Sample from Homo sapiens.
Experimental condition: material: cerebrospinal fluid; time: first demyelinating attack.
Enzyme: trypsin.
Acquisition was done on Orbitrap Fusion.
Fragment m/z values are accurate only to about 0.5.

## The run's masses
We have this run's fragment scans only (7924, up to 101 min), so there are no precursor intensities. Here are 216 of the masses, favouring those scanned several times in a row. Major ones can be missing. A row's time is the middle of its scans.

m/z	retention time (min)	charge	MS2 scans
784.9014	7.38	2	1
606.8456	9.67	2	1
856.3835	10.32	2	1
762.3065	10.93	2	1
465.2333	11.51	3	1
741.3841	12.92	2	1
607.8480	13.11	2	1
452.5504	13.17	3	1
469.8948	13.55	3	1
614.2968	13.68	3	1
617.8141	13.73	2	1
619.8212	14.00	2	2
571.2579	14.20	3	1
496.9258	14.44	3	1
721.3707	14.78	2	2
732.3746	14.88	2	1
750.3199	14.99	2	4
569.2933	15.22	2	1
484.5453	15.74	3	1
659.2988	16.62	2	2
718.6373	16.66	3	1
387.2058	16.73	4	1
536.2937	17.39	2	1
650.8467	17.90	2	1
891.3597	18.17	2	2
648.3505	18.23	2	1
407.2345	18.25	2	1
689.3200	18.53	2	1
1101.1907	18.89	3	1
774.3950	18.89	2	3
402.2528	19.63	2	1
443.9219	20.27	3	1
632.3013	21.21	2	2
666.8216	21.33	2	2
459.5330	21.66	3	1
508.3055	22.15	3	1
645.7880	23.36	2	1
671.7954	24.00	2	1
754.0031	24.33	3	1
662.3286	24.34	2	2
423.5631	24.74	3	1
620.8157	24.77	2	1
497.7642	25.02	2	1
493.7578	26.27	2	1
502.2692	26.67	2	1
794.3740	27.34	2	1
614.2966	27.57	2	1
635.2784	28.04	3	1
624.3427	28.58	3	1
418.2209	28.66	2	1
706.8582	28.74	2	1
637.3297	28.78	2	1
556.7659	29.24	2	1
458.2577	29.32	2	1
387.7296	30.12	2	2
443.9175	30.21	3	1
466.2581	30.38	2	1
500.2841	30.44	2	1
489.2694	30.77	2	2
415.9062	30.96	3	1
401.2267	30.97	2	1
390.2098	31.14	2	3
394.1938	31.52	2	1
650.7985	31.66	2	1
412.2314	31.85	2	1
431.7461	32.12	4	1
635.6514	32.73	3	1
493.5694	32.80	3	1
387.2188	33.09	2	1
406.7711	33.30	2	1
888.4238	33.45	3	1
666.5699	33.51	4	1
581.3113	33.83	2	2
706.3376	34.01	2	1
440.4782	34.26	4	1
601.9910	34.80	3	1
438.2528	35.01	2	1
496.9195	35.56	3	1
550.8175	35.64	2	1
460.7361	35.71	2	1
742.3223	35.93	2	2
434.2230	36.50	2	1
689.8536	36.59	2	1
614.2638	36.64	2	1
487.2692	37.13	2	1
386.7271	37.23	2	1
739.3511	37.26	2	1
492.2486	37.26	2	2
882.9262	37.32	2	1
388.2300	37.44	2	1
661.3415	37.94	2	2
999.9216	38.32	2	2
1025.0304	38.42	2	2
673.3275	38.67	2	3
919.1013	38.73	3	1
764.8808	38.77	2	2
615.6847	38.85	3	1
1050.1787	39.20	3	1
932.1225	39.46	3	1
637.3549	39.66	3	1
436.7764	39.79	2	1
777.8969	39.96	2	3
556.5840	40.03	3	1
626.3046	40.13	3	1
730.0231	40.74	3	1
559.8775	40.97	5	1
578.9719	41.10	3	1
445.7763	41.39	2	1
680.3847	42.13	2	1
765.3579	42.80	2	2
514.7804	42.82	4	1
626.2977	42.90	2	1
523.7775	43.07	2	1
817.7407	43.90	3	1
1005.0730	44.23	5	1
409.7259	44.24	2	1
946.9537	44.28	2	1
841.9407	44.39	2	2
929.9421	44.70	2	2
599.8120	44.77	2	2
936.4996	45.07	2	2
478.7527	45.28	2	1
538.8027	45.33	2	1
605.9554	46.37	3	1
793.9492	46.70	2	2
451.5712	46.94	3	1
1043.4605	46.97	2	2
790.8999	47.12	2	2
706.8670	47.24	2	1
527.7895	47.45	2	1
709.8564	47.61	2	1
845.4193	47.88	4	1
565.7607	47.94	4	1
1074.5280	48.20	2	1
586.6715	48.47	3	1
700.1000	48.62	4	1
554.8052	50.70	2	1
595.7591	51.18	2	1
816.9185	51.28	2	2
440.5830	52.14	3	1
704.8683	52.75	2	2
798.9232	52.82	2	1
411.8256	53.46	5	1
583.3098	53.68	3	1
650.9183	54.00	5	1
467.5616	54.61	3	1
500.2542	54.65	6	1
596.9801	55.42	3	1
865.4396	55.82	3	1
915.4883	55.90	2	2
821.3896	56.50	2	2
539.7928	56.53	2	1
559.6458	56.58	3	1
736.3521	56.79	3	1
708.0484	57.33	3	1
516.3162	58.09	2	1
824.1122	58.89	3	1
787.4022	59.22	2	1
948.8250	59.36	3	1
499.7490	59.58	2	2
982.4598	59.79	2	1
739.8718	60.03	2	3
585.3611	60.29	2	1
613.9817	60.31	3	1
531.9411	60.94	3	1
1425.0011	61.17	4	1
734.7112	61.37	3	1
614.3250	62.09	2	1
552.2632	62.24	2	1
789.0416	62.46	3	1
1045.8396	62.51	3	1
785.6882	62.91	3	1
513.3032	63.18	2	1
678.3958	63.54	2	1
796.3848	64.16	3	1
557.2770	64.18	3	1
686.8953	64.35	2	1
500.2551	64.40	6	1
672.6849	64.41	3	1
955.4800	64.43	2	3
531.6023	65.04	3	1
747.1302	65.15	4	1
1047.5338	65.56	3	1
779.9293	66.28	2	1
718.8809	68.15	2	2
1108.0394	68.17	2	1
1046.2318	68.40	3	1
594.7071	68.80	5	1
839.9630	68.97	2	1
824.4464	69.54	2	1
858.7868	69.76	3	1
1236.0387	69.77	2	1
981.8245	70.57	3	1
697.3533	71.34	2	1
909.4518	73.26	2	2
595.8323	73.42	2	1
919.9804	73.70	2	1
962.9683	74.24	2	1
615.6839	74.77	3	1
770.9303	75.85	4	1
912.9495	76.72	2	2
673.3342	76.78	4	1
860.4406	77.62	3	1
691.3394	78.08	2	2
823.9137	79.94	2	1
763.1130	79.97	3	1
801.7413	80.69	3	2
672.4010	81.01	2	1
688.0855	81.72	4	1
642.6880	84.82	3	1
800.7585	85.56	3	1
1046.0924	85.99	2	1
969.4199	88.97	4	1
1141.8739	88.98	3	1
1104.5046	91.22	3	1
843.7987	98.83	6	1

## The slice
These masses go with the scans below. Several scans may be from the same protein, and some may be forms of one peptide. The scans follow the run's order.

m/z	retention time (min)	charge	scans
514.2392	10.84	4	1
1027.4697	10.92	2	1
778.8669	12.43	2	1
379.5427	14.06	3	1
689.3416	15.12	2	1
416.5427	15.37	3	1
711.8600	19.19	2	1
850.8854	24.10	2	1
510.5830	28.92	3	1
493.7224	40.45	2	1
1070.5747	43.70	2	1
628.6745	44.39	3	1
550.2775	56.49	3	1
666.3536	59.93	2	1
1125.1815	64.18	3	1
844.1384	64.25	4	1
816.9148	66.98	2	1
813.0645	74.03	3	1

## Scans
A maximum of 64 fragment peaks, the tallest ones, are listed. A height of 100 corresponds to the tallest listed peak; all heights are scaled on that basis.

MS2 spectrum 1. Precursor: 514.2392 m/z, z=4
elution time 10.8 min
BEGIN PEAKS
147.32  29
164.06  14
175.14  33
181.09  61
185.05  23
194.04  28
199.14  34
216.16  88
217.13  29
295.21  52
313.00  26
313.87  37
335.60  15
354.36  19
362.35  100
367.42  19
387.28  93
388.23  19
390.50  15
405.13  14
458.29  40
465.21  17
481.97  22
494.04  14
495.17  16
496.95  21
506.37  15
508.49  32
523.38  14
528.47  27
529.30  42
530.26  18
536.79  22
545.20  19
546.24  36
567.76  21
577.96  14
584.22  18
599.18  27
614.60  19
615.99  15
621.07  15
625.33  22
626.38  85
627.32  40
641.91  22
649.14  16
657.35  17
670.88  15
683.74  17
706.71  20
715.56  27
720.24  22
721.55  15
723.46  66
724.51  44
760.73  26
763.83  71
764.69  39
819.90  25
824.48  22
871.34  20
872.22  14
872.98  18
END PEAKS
Call: SQPSQPSDHHETPPAAPDR (confidence 99%)
Protein: Neural cell adhesion molecule L1-like protein (CHL1, O00533)
Fragment assignments:
mz,ion
175.14,y_1
387.28,y_3
458.29,y_4
529.30,y_5
626.38,y_6
313.87,y_6²⁺
723.46,y_7
362.35,y_7²⁺
824.48,y_8
546.24,y_10²⁺
614.60,y_11²⁺
715.56,y_13²⁺
216.16,b_2
625.33,b_6
615.99,b_11²⁺
199.14,b_2-NH3
295.21,b_3-H2O
657.35,b_12-H2O²⁺
763.83,y_14²⁺ or b_14²⁺
388.23,y_3 13C
530.26,y_5 13C
627.32,y_6 13C

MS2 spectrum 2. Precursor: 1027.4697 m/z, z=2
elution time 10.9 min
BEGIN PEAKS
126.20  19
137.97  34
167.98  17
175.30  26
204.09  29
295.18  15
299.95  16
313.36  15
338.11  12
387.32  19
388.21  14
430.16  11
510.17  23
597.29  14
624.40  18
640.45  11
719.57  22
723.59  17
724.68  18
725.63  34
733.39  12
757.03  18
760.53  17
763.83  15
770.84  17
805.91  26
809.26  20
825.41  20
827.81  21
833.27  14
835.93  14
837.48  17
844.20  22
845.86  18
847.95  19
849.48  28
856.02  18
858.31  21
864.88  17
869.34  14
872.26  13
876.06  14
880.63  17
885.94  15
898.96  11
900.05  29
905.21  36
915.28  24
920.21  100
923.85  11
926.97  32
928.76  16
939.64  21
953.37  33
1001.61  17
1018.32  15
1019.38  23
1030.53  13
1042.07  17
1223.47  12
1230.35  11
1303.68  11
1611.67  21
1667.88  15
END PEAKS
The same neutral mass as scan 1, in a different charge state and at about the same time. The peaks in common include that scan's y_1, y_3 and y_7.
Call: SQPSQPSDHHETPPAAPDR (confidence 99%)
Protein: Neural cell adhesion molecule L1-like protein (CHL1, O00533)
Fragment assignments:
mz,ion
175.30,y_1
387.32,y_3
723.59,y_7
953.37,y_9
920.21,y_17²⁺
313.36,b_3
1667.88,b_16
295.18,b_3-H2O
510.17,b_5-H2O
597.29,a_6

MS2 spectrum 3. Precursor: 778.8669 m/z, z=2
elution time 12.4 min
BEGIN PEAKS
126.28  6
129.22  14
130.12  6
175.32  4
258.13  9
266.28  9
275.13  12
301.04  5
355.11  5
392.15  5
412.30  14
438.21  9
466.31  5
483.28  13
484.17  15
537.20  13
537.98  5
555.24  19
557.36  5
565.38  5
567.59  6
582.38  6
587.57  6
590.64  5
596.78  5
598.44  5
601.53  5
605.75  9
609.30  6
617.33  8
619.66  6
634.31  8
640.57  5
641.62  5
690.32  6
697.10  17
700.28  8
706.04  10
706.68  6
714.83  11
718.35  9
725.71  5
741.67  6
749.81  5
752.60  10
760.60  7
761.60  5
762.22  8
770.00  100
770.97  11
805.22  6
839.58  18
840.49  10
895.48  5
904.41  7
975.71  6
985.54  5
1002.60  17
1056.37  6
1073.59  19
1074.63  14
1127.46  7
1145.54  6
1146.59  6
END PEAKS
Call: EC(cam)GHAYSGIVAHQK (confidence 99%)
Protein: C-X-C motif chemokine 16 (CXCL16, Q9H2A7)
Fragment assignments:
mz,ion
275.13,y_2
412.30,y_3
483.28,y_4
582.38,y_5
752.60,y_7
839.58,y_8
1002.60,y_9
1073.59,y_10
605.75,y_11²⁺
484.17,b_4
555.24,b_5
718.35,b_6
805.22,b_7
1145.54,b_11
129.22,y_1-H2O
258.13,y_2-NH3
565.38,y_5-NH3
985.54,y_9-NH3
537.20,b_5-H2O
700.28,b_6-H2O
1127.46,b_11-H2O
690.32,a_6
770.00,parent-H2O²⁺
840.49,y_8 13C
1074.63,y_10 13C

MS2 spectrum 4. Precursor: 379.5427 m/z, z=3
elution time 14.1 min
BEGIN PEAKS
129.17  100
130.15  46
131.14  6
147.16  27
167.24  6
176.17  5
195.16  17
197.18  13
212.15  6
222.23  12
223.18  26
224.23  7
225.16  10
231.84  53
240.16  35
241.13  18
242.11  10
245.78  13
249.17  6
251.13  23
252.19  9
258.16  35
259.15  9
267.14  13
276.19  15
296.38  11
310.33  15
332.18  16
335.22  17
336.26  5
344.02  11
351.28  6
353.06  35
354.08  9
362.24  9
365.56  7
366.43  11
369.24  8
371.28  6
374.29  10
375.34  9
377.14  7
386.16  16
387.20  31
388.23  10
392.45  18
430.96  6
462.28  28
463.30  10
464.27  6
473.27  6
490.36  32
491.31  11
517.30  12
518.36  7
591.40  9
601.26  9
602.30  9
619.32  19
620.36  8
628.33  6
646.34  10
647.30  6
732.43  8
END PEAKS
Call: QFLTQLMQK (confidence 98%)
Protein: Splicing factor 3A subunit 1 (SF3A1, Q15459)
Fragment assignments:
mz,ion
147.16,y_1
276.19,b_2
490.36,b_4
245.78,b_4²⁺
129.17,y_1-H2O
371.28,b_3-H2O
473.27,b_4-NH3
258.16,b_2-H2O or y_2-NH3
491.31,b_4 13C

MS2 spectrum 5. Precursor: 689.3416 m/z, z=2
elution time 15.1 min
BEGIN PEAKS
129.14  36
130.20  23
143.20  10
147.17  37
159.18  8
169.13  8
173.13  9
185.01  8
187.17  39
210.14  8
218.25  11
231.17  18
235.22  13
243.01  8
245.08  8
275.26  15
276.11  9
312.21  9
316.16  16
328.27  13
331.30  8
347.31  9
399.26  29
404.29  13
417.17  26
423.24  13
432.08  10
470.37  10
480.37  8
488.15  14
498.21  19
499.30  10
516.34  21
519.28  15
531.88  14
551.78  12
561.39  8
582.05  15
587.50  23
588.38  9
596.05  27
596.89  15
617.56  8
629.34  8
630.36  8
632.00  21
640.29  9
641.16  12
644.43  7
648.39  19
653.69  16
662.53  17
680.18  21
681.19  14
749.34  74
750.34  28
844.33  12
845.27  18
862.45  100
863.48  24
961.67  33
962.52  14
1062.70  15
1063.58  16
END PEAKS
Call: ADQ(deam)TVLTEDEKK (confidence 99%)
Protein: Secretogranin-1 (CHGB, P05060)
Fragment assignments:
mz,ion
147.17,y_1
275.26,y_2
404.29,y_3
519.28,y_4
648.39,y_5
749.34,y_6
862.45,y_7
961.67,y_8
1062.70,y_9
531.88,y_9²⁺
187.17,b_2
316.16,b_3
417.17,b_4
516.34,b_5
629.34,b_6
129.14,y_1-H2O
630.36,y_5-H2O
169.13,b_2-H2O
399.26,b_4-H2O
498.21,b_5-H2O
159.18,a_2
750.34,y_6 13C
863.48,y_7 13C
962.52,y_8 13C

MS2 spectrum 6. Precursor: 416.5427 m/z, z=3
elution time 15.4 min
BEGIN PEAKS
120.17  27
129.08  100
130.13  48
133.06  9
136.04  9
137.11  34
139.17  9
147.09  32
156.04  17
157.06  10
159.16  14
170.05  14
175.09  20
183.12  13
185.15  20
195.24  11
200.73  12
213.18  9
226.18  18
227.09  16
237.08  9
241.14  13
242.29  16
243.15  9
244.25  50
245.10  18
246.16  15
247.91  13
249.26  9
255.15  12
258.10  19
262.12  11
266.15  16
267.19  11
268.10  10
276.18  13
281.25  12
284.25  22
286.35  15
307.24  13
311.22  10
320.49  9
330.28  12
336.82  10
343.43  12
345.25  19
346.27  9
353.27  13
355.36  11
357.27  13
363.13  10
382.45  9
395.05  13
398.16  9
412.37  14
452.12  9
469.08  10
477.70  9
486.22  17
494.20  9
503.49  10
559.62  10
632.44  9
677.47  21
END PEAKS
Call: no peptide assigned

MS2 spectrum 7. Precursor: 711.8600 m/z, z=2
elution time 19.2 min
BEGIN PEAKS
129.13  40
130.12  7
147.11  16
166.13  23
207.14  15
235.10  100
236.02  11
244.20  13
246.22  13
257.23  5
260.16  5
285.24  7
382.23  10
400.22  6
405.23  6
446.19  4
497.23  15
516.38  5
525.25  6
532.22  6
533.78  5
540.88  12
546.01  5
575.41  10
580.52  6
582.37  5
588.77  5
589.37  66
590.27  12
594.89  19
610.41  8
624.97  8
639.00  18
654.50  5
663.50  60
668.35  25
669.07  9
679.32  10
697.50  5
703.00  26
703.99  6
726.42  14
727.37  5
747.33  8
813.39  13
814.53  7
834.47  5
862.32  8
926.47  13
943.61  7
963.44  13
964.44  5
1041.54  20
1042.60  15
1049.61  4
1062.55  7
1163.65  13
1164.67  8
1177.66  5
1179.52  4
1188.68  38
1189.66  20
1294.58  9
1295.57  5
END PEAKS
Call: QMEISDAMRTLK (confidence 45%)
Protein: Centriolin (CNTRL, Q7Z7A1), if the peptide is right
Fragment assignments:
mz,ion
147.11,y_1
834.47,y_7
1294.58,y_11
589.37,b_5
1062.55,b_9
129.13,y_1-H2O
747.33,a_7
639.00,b_11²⁺ or y_11-H2O²⁺
1163.65,y_10 or b_10
703.00,parent-H2O²⁺
590.27,b_5 13C
1295.57,y_11 13C

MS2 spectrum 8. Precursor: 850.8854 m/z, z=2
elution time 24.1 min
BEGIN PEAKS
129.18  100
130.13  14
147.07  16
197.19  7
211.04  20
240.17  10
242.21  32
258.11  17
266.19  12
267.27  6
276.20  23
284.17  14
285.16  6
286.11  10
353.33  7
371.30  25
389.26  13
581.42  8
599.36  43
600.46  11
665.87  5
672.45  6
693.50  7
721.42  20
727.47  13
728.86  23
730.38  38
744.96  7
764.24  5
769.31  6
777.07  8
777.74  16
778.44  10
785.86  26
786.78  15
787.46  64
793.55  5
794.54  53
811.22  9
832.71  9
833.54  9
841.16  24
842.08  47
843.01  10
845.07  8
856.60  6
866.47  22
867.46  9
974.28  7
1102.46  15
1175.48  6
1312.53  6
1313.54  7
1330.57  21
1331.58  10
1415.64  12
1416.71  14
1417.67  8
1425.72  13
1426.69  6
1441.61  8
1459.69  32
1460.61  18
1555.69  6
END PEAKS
Call: QELSEQQAAC(cam)SGHQK (confidence 70%) / QELSEQQAAC(cam)SGQHK (confidence 25%)
The peaks leave doubt about the order of one residue pair.
Protein: Protein FAM184B (FAM184B, Q9ULE4), if the peptide is right
Fragment assignments under the best match:
mz,ion
147.07,y_1
787.46,y_7
1330.57,y_12
665.87,y_12²⁺
258.11,b_2
371.30,b_3
129.18,y_1-H2O
769.31,y_7-H2O
1312.53,y_12-H2O
1313.54,y_12-NH3
1425.72,y_13-H2O
1555.69,y_14-NH3
240.17,b_2-H2O
353.33,b_3-H2O
842.08,parent-H2O²⁺
1331.58,y_12 13C

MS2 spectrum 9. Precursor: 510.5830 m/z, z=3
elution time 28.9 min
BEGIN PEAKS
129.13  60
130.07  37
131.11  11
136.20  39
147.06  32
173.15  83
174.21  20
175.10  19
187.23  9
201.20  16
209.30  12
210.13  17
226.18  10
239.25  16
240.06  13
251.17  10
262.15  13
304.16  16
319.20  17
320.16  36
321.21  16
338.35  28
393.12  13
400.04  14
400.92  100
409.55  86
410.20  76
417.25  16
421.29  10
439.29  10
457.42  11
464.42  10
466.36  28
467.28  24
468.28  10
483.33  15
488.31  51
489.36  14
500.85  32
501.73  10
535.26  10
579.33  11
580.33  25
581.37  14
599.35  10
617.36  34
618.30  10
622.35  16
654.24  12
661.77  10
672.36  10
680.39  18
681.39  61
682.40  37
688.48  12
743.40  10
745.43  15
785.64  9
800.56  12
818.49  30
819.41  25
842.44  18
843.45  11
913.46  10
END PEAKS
Call: ALSQTPM(ox)PAPEM(ox)PK (confidence 75%)
Protein: SPOC domain-containing protein 1 (SPOCD1, Q6ZMY3), if the peptide is right
Fragment assignments:
mz,ion
147.06,y_1
617.36,y_5
688.48,y_6
393.12,y_7²⁺
400.04,b_4
745.43,b_7
842.44,b_8
913.46,b_9
457.42,b_9²⁺
129.13,y_1-H2O
226.18,y_2-H2O
483.33,b_5-H2O
580.33,b_6-H2O
618.30,y_5 13C
843.45,b_8 13C

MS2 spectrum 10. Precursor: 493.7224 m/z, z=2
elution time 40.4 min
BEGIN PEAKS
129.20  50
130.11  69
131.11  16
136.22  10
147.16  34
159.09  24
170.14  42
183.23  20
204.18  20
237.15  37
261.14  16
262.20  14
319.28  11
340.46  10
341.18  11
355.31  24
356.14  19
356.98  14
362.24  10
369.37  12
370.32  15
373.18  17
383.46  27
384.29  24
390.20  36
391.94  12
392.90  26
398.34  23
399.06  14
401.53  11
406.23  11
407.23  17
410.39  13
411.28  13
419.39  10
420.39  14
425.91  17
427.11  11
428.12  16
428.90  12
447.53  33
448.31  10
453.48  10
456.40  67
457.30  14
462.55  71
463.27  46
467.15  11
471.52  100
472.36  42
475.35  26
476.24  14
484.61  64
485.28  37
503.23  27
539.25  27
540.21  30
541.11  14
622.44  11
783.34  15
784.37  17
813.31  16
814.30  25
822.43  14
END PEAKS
Call: EPQTSHC(cam)K (confidence 55%)
Protein: Ras-related and estrogen-regulated growth inhibitor-like protein (RERGL, Q9H628), if the peptide is right
Fragment assignments:
mz,ion
147.16,y_1
355.31,b_3
456.40,b_4
129.20,y_1-H2O
822.43,b_7-H2O
484.61,parent-H2O²⁺
457.30,b_4 13C

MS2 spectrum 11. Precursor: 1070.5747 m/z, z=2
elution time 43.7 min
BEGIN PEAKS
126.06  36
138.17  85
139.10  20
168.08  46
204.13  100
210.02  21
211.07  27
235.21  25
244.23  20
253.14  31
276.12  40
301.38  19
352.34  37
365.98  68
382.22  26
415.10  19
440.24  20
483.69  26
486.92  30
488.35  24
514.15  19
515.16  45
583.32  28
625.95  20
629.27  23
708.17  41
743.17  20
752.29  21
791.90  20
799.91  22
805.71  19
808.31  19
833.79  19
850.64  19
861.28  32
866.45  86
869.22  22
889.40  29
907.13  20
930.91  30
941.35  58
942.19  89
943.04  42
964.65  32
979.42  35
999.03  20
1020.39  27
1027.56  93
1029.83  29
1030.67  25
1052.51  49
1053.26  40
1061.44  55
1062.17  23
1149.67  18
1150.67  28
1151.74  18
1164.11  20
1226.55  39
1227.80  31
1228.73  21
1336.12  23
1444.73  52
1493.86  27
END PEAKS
Call: GFQHLLHTLNLPGHGLETR (confidence 90%)
Protein: Kallistatin (SERPINA4, P29622)
Fragment assignments:
mz,ion
276.12,y_2
866.45,y_8
979.42,y_9
1444.73,y_13
583.32,b_5
752.29,y_7-NH3
1061.44,parent-H2O²⁺

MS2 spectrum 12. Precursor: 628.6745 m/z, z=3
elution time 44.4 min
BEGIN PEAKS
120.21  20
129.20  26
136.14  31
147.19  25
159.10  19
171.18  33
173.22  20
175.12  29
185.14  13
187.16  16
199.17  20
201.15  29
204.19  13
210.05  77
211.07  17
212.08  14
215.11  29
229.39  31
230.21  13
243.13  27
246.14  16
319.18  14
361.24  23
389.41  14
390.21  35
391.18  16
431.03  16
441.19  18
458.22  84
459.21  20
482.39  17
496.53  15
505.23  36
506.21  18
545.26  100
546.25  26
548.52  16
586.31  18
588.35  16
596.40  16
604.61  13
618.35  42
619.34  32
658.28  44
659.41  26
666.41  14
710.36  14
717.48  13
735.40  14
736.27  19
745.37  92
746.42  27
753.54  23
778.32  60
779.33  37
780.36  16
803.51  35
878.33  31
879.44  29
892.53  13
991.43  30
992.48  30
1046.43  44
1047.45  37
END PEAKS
Call: TKLFWLMALADSKTMK (confidence 75%) / LDFETQSLYKLNITAK (confidence 10%)
More than one sequence is compatible with the scan.
Protein: E3 ubiquitin-protein ligase MYCBP2 (MYCBP2, O75592), if the peptide is right
Fragment assignments under the best match:
mz,ion
147.19,y_1
548.52,y_10²⁺
991.43,b_8
496.53,b_8²⁺
588.35,b_10²⁺
753.54,b_13²⁺
129.20,y_1-H2O
361.24,y_3-H2O
658.28,b_5-H2O
120.21,imm. F
159.10,imm. W

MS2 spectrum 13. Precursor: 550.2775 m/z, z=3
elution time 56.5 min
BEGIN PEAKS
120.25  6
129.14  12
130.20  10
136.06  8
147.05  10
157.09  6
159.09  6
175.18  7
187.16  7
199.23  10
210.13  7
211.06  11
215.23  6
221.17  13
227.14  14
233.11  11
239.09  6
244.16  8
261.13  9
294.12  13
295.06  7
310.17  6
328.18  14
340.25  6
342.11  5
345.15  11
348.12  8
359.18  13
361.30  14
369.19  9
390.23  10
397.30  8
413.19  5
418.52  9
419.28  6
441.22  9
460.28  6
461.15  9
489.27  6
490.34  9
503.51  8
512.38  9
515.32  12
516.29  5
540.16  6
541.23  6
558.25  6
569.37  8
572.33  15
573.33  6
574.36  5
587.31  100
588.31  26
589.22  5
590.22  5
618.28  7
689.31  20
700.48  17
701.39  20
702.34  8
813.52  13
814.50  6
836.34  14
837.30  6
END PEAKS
Call: MEEVEAM(ox)LLPETLK (confidence 99%)
Protein: Alpha-1-antichymotrypsin (SERPINA3, P01011)
Fragment assignments:
mz,ion
147.05,y_1
361.30,y_3
490.34,y_4
587.31,y_5
700.48,y_6
813.52,y_7
261.13,b_2
390.23,b_3
489.27,b_4
618.28,b_5
689.31,b_6
836.34,b_7
129.14,y_1-H2O
569.37,y_5-H2O
233.11,a_2
588.31,y_5 13C
814.50,y_7 13C
837.30,b_7 13C

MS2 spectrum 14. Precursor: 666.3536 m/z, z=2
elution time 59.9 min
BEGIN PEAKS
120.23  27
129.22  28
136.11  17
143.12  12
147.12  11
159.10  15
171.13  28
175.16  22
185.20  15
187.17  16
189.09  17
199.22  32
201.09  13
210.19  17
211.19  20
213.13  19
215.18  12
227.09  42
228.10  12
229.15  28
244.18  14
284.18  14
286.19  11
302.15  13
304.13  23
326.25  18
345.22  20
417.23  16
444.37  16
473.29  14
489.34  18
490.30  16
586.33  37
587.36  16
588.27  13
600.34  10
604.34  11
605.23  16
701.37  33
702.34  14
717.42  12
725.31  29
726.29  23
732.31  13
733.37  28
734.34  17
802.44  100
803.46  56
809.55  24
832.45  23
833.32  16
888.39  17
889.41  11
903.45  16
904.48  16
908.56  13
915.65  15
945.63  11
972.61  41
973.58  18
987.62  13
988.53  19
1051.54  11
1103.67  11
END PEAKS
Call: LDLQEQM(ox)LGLR (confidence 90%)
Protein: Coiled-coil domain-containing protein 154 (CCDC154, A6NI56)
Fragment assignments:
mz,ion
175.16,y_1
345.22,y_3
605.23,y_5
733.37,y_6
1103.67,y_9
229.15,b_2
987.62,b_8
211.19,b_2-H2O
201.09,a_2
734.34,y_6 13C

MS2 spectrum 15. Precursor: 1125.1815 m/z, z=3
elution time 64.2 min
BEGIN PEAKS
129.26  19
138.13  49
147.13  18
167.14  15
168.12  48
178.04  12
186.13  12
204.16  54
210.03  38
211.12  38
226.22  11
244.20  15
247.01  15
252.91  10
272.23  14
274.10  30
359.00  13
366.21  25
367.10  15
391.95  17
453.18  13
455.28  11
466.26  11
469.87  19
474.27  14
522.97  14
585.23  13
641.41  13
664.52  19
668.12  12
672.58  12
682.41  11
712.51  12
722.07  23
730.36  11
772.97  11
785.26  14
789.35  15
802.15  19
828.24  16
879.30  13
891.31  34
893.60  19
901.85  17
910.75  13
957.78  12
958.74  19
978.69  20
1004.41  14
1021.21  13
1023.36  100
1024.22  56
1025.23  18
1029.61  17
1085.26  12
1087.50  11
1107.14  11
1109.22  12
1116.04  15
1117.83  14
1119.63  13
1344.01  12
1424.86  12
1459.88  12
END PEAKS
Call: DHNC(cam)HNLPEGVADLTQIDVNVQDHFWDGK (confidence 90%)
Protein: Scrapie-responsive protein 1 (SCRG1, O75711)
Fragment assignments:
mz,ion
147.13,y_1
204.16,y_2
789.35,y_6
1459.88,y_12
891.31,b_7
186.13,y_2-H2O
730.36,b_13²⁺ or y_12²⁺
901.85,y_15²⁺ or b_16²⁺

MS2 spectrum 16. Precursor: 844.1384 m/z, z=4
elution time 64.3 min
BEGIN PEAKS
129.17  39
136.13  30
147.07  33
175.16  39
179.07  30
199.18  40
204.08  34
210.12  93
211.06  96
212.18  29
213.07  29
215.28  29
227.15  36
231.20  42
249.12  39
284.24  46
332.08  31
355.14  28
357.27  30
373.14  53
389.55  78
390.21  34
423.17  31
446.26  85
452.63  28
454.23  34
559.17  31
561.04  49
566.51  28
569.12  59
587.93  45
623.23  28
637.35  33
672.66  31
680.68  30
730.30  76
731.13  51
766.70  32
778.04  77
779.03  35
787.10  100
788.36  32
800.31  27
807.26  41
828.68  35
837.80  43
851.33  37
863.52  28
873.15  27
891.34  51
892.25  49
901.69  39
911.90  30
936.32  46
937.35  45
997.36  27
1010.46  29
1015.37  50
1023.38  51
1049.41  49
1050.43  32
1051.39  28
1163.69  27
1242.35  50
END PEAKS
Same neutral mass as scan 15, at another charge and at about the same time. The peaks in common include that scan's b_7, y_1 and y_2.
Call: DHNC(cam)HNLPEGVADLTQIDVNVQDHFWDGK (confidence 98%)
Protein: Scrapie-responsive protein 1 (SCRG1, O75711)
Fragment assignments:
mz,ion
147.07,y_1
204.08,y_2
452.63,y_7²⁺
566.51,y_9²⁺
623.23,y_10²⁺
851.33,y_14²⁺
1242.35,y_22²⁺
891.34,b_7
446.26,b_7²⁺
587.93,b_10²⁺
637.35,b_11²⁺
837.80,b_15²⁺
129.17,y_1-H2O
997.36,y_26-H2O³⁺
873.15,b_7-H2O
730.30,b_13²⁺ or y_12²⁺
787.10,b_14²⁺ or y_13²⁺
828.68,y_22³⁺ or b_15-H2O²⁺
901.69,y_15²⁺ or b_16²⁺
1015.37,b_18²⁺ or y_17²⁺

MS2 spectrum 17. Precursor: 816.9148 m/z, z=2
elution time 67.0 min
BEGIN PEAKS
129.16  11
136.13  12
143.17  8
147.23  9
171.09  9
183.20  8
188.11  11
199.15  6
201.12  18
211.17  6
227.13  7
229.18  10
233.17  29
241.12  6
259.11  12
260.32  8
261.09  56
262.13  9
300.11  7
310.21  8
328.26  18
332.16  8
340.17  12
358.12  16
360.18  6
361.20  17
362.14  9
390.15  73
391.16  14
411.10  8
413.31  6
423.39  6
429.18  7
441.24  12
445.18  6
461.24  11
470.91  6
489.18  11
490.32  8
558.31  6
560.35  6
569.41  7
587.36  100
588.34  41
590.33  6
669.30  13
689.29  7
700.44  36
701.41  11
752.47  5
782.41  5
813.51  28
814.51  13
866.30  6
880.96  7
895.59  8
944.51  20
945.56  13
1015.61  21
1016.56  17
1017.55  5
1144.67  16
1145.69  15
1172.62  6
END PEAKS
Against scan 13, this peptide measures about 16.00 Da lighter. Shared peaks include scan 13's b_4, b_6, y_1, y_3, y_4, y_5, y_6 and y_7.
Call: MEEVEAMLLPETLK (confidence 99%)
Protein: Alpha-1-antichymotrypsin (SERPINA3, P01011)
Fragment assignments:
mz,ion
147.23,y_1
361.20,y_3
490.32,y_4
587.36,y_5
700.44,y_6
813.51,y_7
944.51,y_8
1015.61,y_9
1144.67,y_10
261.09,b_2
390.15,b_3
489.18,b_4
689.29,b_6
129.16,y_1-H2O
569.41,y_5-H2O
233.17,a_2
461.24,a_4
590.33,a_5
391.16,b_3 13C
588.34,y_5 13C
701.41,y_6 13C
814.51,y_7 13C
945.56,y_8 13C
1016.56,y_9 13C

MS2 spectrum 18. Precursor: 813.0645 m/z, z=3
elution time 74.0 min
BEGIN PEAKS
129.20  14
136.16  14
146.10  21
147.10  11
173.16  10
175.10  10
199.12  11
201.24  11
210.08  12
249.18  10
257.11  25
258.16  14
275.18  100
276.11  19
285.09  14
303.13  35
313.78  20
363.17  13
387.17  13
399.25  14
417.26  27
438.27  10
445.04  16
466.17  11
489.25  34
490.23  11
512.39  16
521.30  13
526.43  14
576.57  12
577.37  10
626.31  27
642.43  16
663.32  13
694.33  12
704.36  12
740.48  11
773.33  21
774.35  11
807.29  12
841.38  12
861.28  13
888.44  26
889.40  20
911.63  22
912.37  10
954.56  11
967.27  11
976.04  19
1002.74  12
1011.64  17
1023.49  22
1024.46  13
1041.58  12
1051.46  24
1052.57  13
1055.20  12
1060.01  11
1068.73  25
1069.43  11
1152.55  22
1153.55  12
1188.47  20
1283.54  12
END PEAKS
Call: ISQHLDFISIMTYDFHGAWR (confidence 99%)
Protein: Chitinase-3-like protein 1 (CHI3L1, P36222)
Fragment assignments:
mz,ion
175.10,y_1
489.25,y_4
626.31,y_5
313.78,y_5²⁺
773.33,y_6
387.17,y_6²⁺
888.44,y_7
1051.46,y_8
526.43,y_8²⁺
1152.55,y_9
1283.54,y_10
642.43,y_10²⁺
1055.20,y_17²⁺
201.24,b_2
466.17,b_4
694.33,b_6
841.38,b_7
954.56,b_8
1041.58,b_9
521.30,b_9²⁺
1023.49,b_9-H2O
173.16,a_2
438.27,a_4
807.29,parent-H2O³⁺
136.16,imm. Y
490.23,y_4 13C
774.35,y_6 13C
1052.57,y_8 13C
1153.55,y_9 13C

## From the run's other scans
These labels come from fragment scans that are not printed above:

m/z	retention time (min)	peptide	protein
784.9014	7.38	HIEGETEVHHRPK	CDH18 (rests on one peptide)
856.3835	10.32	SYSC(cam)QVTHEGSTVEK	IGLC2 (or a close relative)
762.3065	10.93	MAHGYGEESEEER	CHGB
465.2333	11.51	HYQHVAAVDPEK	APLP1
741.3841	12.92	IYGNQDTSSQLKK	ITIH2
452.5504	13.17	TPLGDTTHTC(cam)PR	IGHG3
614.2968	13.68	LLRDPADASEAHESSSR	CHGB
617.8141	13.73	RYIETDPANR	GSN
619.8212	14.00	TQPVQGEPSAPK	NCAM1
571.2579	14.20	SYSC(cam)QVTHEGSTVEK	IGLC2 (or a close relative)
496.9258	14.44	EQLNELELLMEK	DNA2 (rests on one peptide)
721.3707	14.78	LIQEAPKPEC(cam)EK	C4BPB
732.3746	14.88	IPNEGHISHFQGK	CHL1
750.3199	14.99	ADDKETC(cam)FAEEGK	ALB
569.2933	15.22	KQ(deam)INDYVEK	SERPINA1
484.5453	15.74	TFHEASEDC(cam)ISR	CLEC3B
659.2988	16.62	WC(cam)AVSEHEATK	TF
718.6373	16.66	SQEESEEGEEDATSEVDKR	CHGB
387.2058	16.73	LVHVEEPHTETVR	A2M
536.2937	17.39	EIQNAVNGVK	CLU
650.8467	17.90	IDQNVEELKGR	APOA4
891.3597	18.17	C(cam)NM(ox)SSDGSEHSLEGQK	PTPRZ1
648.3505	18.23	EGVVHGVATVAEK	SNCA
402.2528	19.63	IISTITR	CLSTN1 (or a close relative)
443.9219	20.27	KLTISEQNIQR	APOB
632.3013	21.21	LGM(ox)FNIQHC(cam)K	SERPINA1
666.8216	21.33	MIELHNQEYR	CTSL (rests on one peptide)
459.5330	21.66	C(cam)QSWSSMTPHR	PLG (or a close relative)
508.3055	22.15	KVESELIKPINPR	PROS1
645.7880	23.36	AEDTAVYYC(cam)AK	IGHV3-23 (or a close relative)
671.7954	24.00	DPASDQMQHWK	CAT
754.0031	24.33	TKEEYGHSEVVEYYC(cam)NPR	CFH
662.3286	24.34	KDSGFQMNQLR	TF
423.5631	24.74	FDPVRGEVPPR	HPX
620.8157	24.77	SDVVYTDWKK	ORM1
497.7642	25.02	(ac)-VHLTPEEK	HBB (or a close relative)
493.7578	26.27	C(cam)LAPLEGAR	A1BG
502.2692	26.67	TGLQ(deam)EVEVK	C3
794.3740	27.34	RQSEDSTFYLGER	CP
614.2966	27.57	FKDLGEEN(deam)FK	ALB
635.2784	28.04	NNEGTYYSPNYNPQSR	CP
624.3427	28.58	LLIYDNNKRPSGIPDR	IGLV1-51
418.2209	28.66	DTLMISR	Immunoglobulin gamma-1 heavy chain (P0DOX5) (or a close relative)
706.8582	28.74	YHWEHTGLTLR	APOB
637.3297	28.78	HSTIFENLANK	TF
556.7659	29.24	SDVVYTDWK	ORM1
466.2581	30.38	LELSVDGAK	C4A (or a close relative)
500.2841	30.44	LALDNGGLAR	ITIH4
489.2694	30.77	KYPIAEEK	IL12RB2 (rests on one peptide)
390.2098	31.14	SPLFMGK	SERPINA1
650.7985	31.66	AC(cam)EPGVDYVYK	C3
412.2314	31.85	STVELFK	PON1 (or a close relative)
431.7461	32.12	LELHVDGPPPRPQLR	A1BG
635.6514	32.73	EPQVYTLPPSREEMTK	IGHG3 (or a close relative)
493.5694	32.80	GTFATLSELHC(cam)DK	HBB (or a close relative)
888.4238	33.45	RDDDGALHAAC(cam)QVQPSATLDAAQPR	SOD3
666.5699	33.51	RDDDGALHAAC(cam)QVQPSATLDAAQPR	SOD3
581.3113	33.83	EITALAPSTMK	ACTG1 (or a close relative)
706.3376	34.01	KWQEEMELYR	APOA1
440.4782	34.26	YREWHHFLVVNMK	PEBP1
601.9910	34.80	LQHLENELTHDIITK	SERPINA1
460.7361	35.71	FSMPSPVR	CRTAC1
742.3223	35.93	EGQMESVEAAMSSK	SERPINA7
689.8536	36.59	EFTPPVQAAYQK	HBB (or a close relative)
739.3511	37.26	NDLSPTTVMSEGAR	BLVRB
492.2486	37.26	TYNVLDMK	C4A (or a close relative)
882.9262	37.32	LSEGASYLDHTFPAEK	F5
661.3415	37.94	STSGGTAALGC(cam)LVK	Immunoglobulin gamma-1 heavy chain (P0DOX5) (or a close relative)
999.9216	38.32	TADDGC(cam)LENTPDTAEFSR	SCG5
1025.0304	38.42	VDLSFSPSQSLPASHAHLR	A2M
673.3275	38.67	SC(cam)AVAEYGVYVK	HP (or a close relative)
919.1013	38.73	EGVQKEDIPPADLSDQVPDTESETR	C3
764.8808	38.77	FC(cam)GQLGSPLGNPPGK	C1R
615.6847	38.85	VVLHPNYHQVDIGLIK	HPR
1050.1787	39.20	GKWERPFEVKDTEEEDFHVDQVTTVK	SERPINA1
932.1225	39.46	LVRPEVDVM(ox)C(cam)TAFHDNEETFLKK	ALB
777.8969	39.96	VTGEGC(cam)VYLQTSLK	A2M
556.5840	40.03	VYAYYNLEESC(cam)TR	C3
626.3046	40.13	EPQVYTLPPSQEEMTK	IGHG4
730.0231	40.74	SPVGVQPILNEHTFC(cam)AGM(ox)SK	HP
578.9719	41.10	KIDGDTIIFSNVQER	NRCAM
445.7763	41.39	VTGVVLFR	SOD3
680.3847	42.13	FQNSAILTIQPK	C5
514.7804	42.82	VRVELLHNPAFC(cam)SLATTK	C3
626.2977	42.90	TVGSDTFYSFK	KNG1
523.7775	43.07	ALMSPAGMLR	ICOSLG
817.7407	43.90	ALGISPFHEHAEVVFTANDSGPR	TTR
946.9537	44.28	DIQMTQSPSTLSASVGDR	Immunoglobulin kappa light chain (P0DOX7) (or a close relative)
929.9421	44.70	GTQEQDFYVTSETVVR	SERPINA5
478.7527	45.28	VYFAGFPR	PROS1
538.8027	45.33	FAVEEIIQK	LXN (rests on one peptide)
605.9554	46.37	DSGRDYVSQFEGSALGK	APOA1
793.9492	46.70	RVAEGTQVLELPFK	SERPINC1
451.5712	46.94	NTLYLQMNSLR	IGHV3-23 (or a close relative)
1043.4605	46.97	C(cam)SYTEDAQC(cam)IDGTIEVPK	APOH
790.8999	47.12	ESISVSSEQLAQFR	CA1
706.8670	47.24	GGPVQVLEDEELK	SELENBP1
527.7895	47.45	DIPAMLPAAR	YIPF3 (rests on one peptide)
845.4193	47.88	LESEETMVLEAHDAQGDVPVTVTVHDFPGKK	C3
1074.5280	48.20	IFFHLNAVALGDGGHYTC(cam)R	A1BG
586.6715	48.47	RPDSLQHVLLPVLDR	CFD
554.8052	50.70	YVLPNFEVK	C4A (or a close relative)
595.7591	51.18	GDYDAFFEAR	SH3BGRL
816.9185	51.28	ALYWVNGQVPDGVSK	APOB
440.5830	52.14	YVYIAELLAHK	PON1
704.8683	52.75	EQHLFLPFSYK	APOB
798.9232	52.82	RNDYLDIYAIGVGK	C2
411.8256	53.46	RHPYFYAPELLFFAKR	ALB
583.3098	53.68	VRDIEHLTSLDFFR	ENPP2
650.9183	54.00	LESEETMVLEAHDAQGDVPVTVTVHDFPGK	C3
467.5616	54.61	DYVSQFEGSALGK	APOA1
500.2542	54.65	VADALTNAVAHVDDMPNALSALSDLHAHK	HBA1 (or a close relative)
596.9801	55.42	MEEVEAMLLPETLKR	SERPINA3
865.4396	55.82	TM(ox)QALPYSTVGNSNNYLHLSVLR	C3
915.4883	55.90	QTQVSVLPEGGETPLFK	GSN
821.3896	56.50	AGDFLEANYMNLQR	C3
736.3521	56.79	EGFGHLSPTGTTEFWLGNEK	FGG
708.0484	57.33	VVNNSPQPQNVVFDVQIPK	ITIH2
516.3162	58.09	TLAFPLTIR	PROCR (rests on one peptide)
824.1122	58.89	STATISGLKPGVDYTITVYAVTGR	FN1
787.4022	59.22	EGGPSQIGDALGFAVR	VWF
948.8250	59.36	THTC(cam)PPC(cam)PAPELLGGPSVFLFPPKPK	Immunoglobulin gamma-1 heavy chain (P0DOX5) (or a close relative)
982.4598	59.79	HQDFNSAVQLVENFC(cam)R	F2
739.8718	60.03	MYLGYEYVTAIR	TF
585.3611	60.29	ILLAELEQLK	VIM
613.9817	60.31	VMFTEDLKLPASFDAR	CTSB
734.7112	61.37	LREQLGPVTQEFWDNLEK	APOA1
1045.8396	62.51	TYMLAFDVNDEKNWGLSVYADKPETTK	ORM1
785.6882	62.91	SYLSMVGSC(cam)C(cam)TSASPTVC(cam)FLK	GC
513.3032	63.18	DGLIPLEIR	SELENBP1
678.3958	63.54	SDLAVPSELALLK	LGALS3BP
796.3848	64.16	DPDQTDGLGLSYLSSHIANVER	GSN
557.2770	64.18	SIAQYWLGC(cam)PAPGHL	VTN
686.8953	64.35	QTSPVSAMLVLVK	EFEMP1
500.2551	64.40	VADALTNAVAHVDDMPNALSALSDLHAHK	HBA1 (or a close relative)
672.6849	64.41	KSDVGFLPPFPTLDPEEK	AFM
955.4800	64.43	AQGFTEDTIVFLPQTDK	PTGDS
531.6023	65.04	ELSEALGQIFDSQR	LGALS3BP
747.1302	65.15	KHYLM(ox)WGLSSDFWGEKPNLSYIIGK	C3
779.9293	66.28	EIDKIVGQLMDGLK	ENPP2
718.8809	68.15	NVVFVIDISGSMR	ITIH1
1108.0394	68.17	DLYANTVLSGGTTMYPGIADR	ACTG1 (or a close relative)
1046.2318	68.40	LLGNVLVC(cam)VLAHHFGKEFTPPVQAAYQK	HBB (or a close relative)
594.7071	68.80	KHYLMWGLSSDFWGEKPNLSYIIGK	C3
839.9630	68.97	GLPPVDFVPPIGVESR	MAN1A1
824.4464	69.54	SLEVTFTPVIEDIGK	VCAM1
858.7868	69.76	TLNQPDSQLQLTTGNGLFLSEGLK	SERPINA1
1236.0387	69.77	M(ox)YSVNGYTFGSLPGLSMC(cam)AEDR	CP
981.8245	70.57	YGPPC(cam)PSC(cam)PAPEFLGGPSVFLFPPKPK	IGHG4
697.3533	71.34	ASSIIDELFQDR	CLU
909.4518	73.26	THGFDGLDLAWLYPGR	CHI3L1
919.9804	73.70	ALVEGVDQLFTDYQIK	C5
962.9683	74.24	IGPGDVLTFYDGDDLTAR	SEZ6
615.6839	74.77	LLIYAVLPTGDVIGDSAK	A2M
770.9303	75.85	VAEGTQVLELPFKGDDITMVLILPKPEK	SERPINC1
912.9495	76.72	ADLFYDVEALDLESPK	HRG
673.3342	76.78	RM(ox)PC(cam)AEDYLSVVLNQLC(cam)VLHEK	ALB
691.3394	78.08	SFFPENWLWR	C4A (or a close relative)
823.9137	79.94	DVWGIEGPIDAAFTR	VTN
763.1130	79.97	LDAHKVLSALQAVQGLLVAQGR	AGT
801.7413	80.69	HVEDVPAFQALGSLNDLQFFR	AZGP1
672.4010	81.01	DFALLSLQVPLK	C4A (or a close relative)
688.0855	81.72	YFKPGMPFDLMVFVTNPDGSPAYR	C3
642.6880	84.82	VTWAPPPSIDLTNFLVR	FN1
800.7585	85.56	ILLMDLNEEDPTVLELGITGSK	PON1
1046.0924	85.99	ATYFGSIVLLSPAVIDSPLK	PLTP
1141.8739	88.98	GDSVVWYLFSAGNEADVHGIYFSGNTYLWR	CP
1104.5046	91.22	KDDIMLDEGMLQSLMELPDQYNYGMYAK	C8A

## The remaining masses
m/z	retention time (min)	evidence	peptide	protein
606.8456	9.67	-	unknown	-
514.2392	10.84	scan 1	SQPSQPSDHHETPPAAPDR	CHL1
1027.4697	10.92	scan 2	SQPSQPSDHHETPPAAPDR	CHL1
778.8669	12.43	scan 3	EC(cam)GHAYSGIVAHQK	CXCL16
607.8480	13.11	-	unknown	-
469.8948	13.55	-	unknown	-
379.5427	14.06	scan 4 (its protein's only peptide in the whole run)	QFLTQLMQK	SF3A1 (rests on one peptide)
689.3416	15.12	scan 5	ADQ(deam)TVLTEDEKK	CHGB
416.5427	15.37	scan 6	unknown	-
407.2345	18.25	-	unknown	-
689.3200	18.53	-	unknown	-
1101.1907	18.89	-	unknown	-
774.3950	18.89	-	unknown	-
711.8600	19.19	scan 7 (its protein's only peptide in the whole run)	QMEISDAMRTLK (only a guess)	CNTRL, if the peptide is right (rests on one peptide)
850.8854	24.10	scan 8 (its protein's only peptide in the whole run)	QELSEQQAAC(cam)SGHQK (uncertain)	FAM184B, if the peptide is right (rests on one peptide)
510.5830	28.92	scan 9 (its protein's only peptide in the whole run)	ALSQTPM(ox)PAPEM(ox)PK (uncertain)	SPOCD1, if the peptide is right (rests on one peptide)
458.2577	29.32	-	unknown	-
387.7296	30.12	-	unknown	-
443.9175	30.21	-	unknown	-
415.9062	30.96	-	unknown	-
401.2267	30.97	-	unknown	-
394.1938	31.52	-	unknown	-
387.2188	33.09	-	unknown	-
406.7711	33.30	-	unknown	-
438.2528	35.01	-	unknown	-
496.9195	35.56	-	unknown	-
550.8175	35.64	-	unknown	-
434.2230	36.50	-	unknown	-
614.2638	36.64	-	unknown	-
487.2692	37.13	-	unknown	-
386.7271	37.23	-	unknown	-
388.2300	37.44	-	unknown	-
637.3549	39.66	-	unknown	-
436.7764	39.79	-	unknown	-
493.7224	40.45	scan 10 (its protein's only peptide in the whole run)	EPQTSHC(cam)K (uncertain)	RERGL, if the peptide is right (rests on one peptide)
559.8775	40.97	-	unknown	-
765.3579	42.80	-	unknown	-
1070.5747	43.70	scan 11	GFQHLLHTLNLPGHGLETR	SERPINA4
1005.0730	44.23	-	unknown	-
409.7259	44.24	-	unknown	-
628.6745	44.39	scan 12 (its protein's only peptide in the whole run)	TKLFWLMALADSKTMK (uncertain)	MYCBP2, if the peptide is right (rests on one peptide)
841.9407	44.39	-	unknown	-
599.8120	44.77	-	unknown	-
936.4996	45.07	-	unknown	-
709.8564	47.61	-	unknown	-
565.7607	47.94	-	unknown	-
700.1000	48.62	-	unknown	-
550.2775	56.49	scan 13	MEEVEAM(ox)LLPETLK	SERPINA3
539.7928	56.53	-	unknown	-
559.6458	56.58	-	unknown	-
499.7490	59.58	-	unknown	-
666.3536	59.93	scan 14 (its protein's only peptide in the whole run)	LDLQEQM(ox)LGLR	CCDC154 (rests on one peptide)
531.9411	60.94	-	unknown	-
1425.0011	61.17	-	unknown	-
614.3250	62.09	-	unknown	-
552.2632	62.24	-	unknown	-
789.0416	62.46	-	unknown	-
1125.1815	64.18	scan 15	DHNC(cam)HNLPEGVADLTQIDVNVQDHFWDGK	SCRG1
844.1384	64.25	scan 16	DHNC(cam)HNLPEGVADLTQIDVNVQDHFWDGK	SCRG1
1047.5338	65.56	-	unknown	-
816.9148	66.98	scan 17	MEEVEAMLLPETLK	SERPINA3
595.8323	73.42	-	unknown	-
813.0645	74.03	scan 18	ISQHLDFISIMTYDFHGAWR	CHI3L1
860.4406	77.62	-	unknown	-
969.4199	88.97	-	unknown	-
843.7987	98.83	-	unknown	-